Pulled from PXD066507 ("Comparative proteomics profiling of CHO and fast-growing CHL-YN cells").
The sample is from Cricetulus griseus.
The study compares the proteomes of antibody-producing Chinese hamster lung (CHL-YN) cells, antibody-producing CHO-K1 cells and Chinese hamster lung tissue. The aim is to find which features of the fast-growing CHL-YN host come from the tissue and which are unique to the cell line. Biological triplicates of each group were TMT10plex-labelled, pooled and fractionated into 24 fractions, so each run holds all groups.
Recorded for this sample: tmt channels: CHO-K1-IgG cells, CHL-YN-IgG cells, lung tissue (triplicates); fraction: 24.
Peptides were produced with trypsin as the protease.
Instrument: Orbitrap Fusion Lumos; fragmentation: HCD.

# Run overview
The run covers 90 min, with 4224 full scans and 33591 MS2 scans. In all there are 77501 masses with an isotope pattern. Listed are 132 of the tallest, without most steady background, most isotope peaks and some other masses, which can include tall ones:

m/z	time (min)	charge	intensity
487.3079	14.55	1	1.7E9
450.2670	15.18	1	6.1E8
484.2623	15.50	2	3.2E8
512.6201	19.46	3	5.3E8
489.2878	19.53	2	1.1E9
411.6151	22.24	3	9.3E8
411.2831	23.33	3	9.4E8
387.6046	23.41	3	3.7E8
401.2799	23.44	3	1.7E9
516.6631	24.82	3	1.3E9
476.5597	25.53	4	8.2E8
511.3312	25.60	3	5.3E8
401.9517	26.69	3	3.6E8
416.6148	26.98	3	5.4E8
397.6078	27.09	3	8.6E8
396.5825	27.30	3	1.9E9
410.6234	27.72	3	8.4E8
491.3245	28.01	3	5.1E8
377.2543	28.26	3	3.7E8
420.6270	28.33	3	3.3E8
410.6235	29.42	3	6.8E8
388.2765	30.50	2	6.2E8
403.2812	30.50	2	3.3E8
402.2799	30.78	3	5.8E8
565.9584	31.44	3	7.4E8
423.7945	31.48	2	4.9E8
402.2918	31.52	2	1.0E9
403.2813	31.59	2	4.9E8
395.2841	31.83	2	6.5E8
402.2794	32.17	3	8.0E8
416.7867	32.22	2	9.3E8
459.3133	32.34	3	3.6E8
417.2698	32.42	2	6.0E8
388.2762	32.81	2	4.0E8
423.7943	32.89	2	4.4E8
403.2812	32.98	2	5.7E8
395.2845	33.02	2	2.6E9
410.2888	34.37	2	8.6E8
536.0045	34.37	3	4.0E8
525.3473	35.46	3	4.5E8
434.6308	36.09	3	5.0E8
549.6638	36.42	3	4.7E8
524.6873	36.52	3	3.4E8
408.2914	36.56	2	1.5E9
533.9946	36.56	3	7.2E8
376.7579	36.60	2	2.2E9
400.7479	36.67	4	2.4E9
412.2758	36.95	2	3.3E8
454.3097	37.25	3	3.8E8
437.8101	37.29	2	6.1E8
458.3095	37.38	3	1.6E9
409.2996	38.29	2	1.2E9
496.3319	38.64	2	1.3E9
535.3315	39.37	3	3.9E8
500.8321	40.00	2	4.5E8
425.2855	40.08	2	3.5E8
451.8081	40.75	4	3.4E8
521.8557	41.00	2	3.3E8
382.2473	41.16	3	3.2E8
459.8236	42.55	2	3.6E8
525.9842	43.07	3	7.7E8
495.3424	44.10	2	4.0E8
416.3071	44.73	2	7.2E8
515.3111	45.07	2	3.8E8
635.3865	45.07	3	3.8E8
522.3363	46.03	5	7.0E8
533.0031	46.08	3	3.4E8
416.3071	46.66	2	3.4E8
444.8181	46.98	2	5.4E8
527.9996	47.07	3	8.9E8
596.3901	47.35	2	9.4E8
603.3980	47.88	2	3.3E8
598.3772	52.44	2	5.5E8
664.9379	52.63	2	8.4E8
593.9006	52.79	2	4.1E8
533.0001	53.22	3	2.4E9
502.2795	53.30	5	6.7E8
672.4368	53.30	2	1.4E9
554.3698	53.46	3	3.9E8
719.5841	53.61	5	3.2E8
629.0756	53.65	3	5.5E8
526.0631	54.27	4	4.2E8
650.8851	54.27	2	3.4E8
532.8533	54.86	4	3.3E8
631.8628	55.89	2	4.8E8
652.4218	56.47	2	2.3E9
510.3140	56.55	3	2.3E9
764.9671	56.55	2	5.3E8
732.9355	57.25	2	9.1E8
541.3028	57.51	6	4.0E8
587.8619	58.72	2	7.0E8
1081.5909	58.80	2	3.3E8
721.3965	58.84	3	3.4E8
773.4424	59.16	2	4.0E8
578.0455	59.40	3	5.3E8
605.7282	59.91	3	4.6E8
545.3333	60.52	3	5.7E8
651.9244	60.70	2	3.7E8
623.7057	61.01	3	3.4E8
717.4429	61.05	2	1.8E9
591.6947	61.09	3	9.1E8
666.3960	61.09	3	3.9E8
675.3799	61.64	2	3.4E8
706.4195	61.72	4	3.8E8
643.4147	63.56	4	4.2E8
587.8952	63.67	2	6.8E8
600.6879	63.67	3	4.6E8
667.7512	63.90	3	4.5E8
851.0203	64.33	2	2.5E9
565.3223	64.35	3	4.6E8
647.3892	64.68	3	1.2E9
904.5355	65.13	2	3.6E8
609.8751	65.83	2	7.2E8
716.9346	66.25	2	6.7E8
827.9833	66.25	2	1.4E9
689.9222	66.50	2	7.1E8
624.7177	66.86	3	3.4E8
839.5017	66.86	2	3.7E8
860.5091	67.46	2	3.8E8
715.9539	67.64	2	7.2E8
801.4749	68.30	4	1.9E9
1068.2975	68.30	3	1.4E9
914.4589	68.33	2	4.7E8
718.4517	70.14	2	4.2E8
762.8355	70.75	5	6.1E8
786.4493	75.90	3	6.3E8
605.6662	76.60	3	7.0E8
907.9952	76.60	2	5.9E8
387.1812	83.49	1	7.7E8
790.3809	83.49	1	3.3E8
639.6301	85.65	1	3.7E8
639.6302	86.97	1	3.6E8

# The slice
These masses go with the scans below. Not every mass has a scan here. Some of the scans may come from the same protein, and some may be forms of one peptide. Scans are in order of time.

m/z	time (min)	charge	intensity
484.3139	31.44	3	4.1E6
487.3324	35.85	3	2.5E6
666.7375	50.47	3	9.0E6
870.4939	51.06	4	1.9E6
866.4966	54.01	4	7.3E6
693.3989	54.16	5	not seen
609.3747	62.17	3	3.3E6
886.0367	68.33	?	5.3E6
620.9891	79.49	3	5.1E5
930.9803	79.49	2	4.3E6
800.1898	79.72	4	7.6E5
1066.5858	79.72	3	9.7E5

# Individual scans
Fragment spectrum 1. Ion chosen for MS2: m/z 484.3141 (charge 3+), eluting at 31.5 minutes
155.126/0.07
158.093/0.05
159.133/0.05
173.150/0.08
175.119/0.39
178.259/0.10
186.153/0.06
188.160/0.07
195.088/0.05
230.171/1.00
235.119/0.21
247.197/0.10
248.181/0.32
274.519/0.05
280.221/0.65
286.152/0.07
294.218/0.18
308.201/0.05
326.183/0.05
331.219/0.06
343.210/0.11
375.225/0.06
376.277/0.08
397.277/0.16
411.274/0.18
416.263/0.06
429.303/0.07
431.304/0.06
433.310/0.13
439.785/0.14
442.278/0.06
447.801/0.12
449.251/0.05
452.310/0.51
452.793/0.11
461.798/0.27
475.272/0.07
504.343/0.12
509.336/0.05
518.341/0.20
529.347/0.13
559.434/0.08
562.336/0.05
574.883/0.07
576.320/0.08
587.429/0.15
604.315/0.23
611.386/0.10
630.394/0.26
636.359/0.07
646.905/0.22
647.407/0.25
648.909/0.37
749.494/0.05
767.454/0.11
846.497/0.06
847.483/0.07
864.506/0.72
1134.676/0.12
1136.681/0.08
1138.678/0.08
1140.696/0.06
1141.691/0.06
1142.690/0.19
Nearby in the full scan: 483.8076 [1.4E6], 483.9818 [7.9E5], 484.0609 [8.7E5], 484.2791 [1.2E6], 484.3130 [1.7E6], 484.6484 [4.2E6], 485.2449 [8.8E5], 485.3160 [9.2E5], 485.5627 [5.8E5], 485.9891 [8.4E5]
Ions assigned:
175.119 → y1
416.263 → y3
529.347 → y4
630.394 → y5
767.454 → y6
864.506 → y7
587.429 → b1
294.218 → b1^2+
411.274 → b3^2+
461.798 → b4^2+
518.341 → b5^2+
574.883 → b6^2+
158.093 → y1-17
286.152 → y2-17
375.225 → y6-18^2+
846.497 → y7-18
847.483 → y7-17
452.793 → b4-18^2+
509.336 → b5-18^2+
559.434 → a1
449.251 → PHTL internal
562.336 → PHTLL internal
230.171 → intact tag
Candidate sequences: {"[+229.1629]-K[+229.1629]PHTLLQR": "very strong, 99%"}

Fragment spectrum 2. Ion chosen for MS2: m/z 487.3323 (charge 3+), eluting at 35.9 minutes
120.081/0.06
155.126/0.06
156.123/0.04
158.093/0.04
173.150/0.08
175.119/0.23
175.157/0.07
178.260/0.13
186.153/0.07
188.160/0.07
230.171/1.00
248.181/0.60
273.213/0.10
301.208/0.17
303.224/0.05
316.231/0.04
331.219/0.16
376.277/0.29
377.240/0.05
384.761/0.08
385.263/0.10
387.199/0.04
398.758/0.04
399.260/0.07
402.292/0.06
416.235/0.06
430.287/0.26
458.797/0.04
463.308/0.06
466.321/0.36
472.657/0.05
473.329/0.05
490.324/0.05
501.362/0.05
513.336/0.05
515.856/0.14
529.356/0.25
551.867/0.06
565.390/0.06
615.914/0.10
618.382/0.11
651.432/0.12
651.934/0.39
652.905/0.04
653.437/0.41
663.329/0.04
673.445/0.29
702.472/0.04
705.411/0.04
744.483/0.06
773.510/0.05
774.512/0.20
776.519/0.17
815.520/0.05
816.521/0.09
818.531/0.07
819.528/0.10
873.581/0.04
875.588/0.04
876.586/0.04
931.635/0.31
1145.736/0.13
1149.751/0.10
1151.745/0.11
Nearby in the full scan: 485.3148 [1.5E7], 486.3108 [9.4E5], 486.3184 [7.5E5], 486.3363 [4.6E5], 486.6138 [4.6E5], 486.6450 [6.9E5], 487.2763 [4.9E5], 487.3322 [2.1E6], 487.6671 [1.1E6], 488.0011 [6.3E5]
Ions assigned:
376.277 → y1
473.329 → y2
931.635 → y4
466.321 → y4^2+
515.856 → y5^2+
430.287 → b2
529.356 → b3
402.292 → a2
501.362 → a3
230.171 → intact tag
Candidate sequences: {"[+229.1629]-VTVK[+229.1629]TPK[+229.1629]": "very weak, 30%", "anything else": "moderate, 70%"}

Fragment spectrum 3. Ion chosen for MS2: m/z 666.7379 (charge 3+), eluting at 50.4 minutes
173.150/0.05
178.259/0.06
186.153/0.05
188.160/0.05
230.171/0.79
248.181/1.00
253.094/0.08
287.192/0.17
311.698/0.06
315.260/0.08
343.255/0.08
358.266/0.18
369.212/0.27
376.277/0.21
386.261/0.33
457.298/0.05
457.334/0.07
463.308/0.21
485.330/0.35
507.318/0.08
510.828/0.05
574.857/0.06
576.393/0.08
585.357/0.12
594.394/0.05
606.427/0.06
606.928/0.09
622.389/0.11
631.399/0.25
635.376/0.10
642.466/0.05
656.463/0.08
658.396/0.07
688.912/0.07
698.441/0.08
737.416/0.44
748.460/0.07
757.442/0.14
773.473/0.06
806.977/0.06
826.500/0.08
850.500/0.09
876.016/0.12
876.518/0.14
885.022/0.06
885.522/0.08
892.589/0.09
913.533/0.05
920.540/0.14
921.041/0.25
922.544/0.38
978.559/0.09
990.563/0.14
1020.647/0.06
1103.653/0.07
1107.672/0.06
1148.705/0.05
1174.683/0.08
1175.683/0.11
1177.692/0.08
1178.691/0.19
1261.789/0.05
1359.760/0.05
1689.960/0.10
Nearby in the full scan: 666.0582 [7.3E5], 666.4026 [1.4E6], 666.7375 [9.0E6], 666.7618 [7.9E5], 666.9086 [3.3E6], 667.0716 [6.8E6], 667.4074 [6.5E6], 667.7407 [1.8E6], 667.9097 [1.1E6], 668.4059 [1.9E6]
Ions assigned:
376.277 → y1
622.389 → y3
311.698 → y3^2+
850.500 → y5
806.977 → y9^2+
1148.705 → b5
574.857 → b5^2+
688.912 → b7^2+
358.266 → y1-18
457.334 → y2-18
230.171 → intact tag
Candidate sequences: {"[+229.1629]-RYK[+229.1629]ELVEM[+15.9949]VK[+229.1629]": "moderate, 80%", "anything else": "very weak, 20%"}

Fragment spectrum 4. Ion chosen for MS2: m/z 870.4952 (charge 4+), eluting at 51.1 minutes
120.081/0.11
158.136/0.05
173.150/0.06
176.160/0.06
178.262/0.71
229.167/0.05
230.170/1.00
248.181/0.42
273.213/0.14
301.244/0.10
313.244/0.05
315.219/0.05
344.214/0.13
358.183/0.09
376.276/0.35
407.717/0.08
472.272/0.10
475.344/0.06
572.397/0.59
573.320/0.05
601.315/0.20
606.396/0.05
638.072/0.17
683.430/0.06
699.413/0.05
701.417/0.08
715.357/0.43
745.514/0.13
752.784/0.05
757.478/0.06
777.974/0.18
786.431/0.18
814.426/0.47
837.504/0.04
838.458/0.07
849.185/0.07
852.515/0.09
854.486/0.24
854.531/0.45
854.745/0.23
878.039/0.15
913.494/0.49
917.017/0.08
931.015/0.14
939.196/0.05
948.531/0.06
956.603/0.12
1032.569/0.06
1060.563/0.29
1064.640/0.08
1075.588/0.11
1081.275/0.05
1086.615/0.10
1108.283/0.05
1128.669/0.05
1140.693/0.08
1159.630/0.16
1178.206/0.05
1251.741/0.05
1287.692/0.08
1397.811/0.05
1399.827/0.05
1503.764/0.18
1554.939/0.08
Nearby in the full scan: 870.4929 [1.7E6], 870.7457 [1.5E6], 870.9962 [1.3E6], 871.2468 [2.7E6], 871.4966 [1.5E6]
Ions assigned:
376.276 → y1
475.344 → y2
572.397 → y3
757.478 → y5
854.531 → y6
606.396 → y7^2+
344.214 → b1
472.272 → b2
601.315 → b3
715.357 → b4
814.426 → b5
913.494 → b6
1060.563 → b7
1159.630 → b8
1287.692 → b9
1503.764 → b11
931.015 → b12^2+
683.430 → y4-17
837.504 → y6-17
1554.939 → y10-64
573.320 → a3
786.431 → a5
1032.569 → a7
120.081 → immonium F
230.170 → intact tag
Candidate sequences: {"[+229.1629]-NQENVVFVQTDK[+229.1629]PM[+15.9949]YK[+229.1629]PGQPVK[+229.1629]": "very strong, 99%"}

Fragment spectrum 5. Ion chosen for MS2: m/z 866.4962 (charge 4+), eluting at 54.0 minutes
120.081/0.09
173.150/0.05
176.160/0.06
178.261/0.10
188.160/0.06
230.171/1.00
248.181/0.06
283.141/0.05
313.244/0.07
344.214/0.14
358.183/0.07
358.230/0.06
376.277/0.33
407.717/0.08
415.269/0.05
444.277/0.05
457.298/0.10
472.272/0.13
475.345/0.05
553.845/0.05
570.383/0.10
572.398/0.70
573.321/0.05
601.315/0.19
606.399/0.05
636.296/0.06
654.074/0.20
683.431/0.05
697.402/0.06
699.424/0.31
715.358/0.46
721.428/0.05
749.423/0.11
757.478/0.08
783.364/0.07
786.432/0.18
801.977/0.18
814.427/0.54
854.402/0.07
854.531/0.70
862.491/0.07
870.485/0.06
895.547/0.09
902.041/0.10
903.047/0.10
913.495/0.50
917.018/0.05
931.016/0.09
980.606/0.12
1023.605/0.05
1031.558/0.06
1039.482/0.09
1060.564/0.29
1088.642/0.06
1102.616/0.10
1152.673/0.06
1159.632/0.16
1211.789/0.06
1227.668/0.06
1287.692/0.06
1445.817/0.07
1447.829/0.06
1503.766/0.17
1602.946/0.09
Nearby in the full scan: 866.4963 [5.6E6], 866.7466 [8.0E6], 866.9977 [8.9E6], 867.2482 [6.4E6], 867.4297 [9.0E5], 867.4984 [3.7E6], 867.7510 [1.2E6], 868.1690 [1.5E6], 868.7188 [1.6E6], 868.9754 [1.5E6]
Relative to scan 4, this peptide measures about 16.00 Da lighter. Shared peaks include that scan's b11, b12^2+, y1, y2, y3, y5, y6 and y7^2+.
Ions assigned:
376.277 → y1
475.345 → y2
572.398 → y3
757.478 → y5
854.531 → y6
1211.789 → y7
606.399 → y7^2+
1602.946 → y10
801.977 → y10^2+
980.606 → y11^2+
654.074 → y11^3+
1088.642 → y13^2+
1152.673 → y14^2+
344.214 → b1
472.272 → b2
601.315 → b3
715.358 → b4
814.427 → b5
913.495 → b6
1060.564 → b7
1159.632 → b8
1287.692 → b9
1503.766 → b11
931.016 → b12^2+
870.485 → b16^3+
683.431 → y4-17
444.277 → a2
573.321 → a3
786.432 → a5
283.141 → PGQ internal
749.423 → K[+229.1629]PMY internal
120.081 → immonium F
230.171 → intact tag
Candidate sequences: {"[+229.1629]-NQENVVFVQTDK[+229.1629]PMYK[+229.1629]PGQPVK[+229.1629]": "very strong, 99%"}

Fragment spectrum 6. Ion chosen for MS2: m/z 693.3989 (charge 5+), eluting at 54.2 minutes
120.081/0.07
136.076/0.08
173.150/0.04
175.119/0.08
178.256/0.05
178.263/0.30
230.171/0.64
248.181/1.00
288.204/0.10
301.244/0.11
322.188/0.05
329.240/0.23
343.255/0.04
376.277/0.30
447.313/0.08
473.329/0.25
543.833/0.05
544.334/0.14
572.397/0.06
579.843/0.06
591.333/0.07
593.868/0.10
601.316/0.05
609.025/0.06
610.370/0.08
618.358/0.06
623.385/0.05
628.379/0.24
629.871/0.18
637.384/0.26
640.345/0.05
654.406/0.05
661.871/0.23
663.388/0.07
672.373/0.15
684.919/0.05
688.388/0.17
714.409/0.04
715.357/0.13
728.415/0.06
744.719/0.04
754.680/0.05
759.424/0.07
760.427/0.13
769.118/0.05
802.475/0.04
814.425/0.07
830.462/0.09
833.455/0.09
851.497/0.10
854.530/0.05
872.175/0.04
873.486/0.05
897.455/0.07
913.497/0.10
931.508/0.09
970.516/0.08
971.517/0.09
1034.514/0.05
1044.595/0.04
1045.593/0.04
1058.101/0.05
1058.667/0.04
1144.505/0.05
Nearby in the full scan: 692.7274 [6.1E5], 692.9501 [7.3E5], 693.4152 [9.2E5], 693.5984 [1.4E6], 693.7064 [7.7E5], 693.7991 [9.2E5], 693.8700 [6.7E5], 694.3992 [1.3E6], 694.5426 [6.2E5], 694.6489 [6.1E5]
Same neutral mass as scan 5, in a different charge state and at about the same time. Recurring here: scan 5's b3, b4, b5, b6, y1, y3 and y6.
Ions assigned:
376.277 → y1
572.397 → y3
854.530 → y6
601.316 → b3
715.357 → b4
814.425 → b5
913.497 → b6
120.081 → immonium F
136.076 → immonium Y
230.171 → intact tag
Candidate sequences: {"[+229.1629]-NQENVVFVQTDK[+229.1629]PMYK[+229.1629]PGQPVK[+229.1629]": "strong, 90%"}

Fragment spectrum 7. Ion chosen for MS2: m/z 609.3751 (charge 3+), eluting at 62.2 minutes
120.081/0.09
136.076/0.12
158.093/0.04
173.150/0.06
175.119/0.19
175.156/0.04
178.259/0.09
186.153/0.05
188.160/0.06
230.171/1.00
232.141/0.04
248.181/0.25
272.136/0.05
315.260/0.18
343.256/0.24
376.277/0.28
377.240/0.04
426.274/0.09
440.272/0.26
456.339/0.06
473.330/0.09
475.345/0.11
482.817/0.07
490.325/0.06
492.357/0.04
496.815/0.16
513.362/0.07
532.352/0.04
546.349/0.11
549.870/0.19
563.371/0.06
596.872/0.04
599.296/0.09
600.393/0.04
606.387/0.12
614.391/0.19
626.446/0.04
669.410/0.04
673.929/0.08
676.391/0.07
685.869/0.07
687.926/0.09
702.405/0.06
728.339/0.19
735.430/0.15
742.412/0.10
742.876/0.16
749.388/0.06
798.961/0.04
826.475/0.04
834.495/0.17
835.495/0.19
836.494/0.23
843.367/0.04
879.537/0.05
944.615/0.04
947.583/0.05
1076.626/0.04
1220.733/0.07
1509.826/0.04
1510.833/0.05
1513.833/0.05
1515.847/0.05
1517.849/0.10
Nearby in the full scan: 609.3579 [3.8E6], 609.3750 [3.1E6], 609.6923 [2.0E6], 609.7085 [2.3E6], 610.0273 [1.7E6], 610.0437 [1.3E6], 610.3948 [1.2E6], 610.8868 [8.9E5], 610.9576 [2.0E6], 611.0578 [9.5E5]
Ions assigned:
376.277 → y1
475.345 → y2
606.387 → y3
735.430 → y4
834.495 → y5
947.583 → y6
1076.626 → y7
879.537 → b3
440.272 → b3^2+
496.815 → b4^2+
546.349 → b5^2+
1220.733 → b6
676.391 → b7^2+
600.393 → K[+229.1629]EL internal
136.076 → immonium Y
230.171 → intact tag
835.495 → y5 iso1
Candidate sequences: {"[+229.1629]-YK[+229.1629]ELVEMVK[+229.1629]": "very strong, 99%"}

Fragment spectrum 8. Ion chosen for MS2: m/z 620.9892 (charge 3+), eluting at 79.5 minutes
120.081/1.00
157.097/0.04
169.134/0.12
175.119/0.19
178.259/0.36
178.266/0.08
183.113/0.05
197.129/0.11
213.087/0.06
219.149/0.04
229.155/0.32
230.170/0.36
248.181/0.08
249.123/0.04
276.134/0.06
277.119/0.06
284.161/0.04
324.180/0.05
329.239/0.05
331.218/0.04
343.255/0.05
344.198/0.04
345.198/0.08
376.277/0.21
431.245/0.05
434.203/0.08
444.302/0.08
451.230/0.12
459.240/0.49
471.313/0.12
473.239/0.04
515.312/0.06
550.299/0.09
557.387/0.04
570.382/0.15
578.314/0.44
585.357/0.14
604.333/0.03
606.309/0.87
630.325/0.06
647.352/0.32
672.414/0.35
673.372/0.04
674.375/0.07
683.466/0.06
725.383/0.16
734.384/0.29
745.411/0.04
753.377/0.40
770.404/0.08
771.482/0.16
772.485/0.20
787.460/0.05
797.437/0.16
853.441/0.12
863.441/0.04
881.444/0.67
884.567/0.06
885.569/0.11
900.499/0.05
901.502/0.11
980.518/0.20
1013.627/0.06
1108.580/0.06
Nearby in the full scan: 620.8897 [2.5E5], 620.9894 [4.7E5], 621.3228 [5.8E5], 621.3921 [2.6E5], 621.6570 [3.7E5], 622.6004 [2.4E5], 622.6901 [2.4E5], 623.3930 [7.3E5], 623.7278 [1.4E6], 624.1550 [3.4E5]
Ions assigned:
175.119 → y1
451.230 → y3
550.299 → y4
647.352 → y5
324.180 → y5^2+
734.384 → y6
1108.580 → y9
345.198 → b1
459.240 → b2
606.309 → b3
753.377 → b4
881.444 → b5
434.203 → y3-17
630.325 → y5-17
431.245 → a2
578.314 → a3
725.383 → a4
853.441 → a5
169.134 → PV-28 internal
197.129 → PV internal
249.123 → FE-28 internal
276.134 → FQ internal
277.119 → FE internal
284.161 → SPV internal
344.198 → PVF internal
473.239 → PVFE internal
120.081 → immonium F
230.170 → intact tag
Candidate sequences: {"[+229.1629]-DNFFQVFSPVFER": "very strong, 99%"}

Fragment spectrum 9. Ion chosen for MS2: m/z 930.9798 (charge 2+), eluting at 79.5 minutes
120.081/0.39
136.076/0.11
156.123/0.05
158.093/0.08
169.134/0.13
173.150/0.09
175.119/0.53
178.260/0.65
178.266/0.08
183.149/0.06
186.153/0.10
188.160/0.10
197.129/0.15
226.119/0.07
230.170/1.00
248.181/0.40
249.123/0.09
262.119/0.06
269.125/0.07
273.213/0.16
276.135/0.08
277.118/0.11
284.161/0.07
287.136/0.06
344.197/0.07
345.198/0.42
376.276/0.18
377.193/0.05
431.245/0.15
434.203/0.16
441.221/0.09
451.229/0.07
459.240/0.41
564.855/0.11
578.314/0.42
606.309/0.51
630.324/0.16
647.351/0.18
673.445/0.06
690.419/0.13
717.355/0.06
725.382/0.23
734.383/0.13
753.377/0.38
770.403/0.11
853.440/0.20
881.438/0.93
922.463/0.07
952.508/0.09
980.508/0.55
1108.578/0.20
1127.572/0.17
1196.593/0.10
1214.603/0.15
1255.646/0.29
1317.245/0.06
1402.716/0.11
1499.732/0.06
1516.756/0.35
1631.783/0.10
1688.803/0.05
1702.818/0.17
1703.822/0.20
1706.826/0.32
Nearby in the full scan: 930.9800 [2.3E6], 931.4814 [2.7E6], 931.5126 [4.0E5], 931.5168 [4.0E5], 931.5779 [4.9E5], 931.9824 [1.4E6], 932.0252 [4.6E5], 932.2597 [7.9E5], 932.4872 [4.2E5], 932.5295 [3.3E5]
Same neutral mass as scan 8, at another charge and at about the same time. The peaks in common include scan 8's b3, b4, b5, y1, y3, y5, y6 and y9.
Ions assigned:
175.119 → y1
451.229 → y3
647.351 → y5
734.383 → y6
1108.578 → y9
1255.646 → y10
1402.716 → y11
1516.756 → y12
345.198 → b1
459.240 → b2
606.309 → b3
753.377 → b4
881.438 → b5
980.508 → b6
1127.572 → b7
1214.603 → b8
158.093 → y1-17
287.136 → y2-17
434.203 → y3-17
630.324 → y5-17
717.355 → y6-17
1499.732 → y12-17
1196.593 → b8-18
431.245 → a2
578.314 → a3
725.382 → a4
853.440 → a5
952.508 → a6
922.463 → parent-17^2+
169.134 → PV-28 internal
197.129 → PV internal
249.123 → FE-28 internal
262.119 → NF internal
276.135 → FQ internal
277.118 → FE internal
284.161 → SPV internal
344.197 → PVF internal
120.081 → immonium F
230.170 → intact tag
Candidate sequences: {"[+229.1629]-DNFFQVFSPVFER": "very strong, 99%"}

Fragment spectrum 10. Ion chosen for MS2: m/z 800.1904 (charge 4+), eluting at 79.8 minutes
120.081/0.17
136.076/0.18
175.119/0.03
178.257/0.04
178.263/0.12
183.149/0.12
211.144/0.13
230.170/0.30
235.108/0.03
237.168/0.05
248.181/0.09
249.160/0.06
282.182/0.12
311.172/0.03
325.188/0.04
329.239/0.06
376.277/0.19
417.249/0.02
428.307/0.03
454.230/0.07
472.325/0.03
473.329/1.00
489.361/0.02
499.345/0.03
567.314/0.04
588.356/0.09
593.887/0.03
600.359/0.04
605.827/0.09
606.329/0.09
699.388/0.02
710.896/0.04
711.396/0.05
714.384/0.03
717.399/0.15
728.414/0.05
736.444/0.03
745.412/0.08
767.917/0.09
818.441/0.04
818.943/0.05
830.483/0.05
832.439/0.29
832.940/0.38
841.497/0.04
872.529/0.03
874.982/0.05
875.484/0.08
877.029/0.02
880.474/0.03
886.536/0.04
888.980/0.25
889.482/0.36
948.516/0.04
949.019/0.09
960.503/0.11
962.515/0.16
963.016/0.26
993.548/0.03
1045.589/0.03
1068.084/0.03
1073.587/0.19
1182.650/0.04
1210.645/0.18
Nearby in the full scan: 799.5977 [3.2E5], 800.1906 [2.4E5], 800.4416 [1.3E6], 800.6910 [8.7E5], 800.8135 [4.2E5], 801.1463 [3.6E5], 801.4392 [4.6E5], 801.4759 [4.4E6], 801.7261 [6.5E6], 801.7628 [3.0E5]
Ions assigned:
376.277 → y1
473.329 → y2
237.168 → y2^2+
588.356 → y3
717.399 → y4
830.483 → y5
993.548 → y6
711.396 → y10^2+
889.482 → y13^2+
818.441 → y19^3+
329.239 → b1
428.307 → b2
499.345 → b3
745.412 → b5
960.503 → b7
1073.587 → b8
1210.645 → b9
605.827 → b9^2+
710.896 → b11^2+
767.917 → b12^2+
832.439 → b13^2+
888.980 → b14^2+
962.515 → b15^2+
699.388 → y4-18
880.474 → b14-17^2+
1045.589 → a8
1182.650 → a9
183.149 → PL-28 internal
211.144 → PL internal
235.108 → AY internal
282.182 → PLA internal
325.188 → PLN internal
454.230 → PLNE internal
567.314 → PLNEL internal
714.384 → PLNELF internal
120.081 → immonium F
136.076 → immonium Y
230.170 → intact tag
606.329 → b9^2+ iso1
832.940 → b13^2+ iso1
963.016 → b15^2+ iso1
Candidate sequences: {"[+229.1629]-VVAMDTNLHPLNELFPLAYIEDPK[+229.1629]": "very strong, 99%"}

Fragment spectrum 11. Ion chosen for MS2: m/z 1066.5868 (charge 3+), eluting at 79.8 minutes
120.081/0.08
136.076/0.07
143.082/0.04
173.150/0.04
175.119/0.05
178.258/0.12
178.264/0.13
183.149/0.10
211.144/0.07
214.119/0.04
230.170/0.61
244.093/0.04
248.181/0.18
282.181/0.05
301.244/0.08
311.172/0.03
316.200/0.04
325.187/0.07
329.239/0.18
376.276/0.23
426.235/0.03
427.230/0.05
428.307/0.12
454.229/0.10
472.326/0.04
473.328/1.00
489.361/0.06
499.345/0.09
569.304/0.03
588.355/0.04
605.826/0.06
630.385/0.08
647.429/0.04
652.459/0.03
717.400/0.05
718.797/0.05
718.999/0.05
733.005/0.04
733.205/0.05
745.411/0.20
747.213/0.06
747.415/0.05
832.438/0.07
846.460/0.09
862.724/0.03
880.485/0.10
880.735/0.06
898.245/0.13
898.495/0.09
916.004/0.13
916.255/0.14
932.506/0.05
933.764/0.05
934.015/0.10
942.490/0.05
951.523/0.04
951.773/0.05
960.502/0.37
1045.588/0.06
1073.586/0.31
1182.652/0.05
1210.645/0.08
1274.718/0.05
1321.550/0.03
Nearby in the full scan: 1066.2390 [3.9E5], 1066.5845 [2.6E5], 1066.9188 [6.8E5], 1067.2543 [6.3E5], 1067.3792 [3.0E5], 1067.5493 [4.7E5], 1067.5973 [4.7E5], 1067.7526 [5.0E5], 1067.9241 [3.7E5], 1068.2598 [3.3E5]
Same neutral mass as scan 10, at another charge and at about the same time. The peaks in common include that scan's b8, b9, b9^2+, b13^2+, y1, y2, y3 and y4.
Ions assigned:
376.276 → y1
473.328 → y2
588.355 → y3
717.400 → y4
1274.718 → y9
329.239 → b1
428.307 → b2
499.345 → b3
630.385 → b4
745.411 → b5
846.460 → b6
960.502 → b7
1073.586 → b8
1210.645 → b9
605.826 → b9^2+
832.438 → b13^2+
880.485 → y13-18^2+
942.490 → b7-18
301.244 → a1
932.506 → a7
1045.588 → a8
1182.652 → a9
183.149 → PL-28 internal
211.144 → PL internal
244.093 → NE internal
282.181 → PLA internal
325.187 → PLN internal
454.229 → PLNE internal
120.081 → immonium F
136.076 → immonium Y
230.170 → intact tag
Candidate sequences: {"[+229.1629]-VVAMDTNLHPLNELFPLAYIEDPK[+229.1629]": "very strong, 99%"}

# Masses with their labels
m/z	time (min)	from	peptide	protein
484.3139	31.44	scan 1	[+229.1629]-K[+229.1629]PHTLLQR	Gmps
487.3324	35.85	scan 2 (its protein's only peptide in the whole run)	[+229.1629]-VTVK[+229.1629]TPK[+229.1629] (only a guess)	Ubqln2, if the peptide is right (rests on one peptide)
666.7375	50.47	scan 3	[+229.1629]-RYK[+229.1629]ELVEM[+15.9949]VK[+229.1629] (uncertain)	Dnajc2, if the peptide is right
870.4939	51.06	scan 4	[+229.1629]-NQENVVFVQTDK[+229.1629]PM[+15.9949]YK[+229.1629]PGQPVK[+229.1629]	Murinoglobulin-1-like isoform X2 (A0A9J7H7Y7)
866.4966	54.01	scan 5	[+229.1629]-NQENVVFVQTDK[+229.1629]PMYK[+229.1629]PGQPVK[+229.1629]	Murinoglobulin-1-like isoform X2 (A0A9J7H7Y7)
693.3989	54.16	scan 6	[+229.1629]-NQENVVFVQTDK[+229.1629]PMYK[+229.1629]PGQPVK[+229.1629]	Murinoglobulin-1-like isoform X2 (A0A9J7H7Y7)
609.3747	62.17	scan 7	[+229.1629]-YK[+229.1629]ELVEMVK[+229.1629]	Dnajc2
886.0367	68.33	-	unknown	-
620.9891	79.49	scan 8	[+229.1629]-DNFFQVFSPVFER	Dnajc2
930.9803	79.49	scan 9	[+229.1629]-DNFFQVFSPVFER	Dnajc2
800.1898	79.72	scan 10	[+229.1629]-VVAMDTNLHPLNELFPLAYIEDPK[+229.1629]	Murinoglobulin-1-like isoform X2 (A0A9J7H7Y7)
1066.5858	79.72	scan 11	[+229.1629]-VVAMDTNLHPLNELFPLAYIEDPK[+229.1629]	Murinoglobulin-1-like isoform X2 (A0A9J7H7Y7)

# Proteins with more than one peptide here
- Scans 4, 5, 6, 10 and 11: 2 peptides of Murinoglobulin-1-like isoform X2 (LOC100760619, A0A9J7H7Y7). These scans cover residues 124-145 and 148-171 of its 1502 residues.
- Scans 7, 8 and 9: 2 peptides of DnaJ homolog subfamily C member 2 (Dnajc2, A0A8C2LE85). These scans cover residues 176-188 and 596-604 of its 621 residues. Scan 3 may belong here too.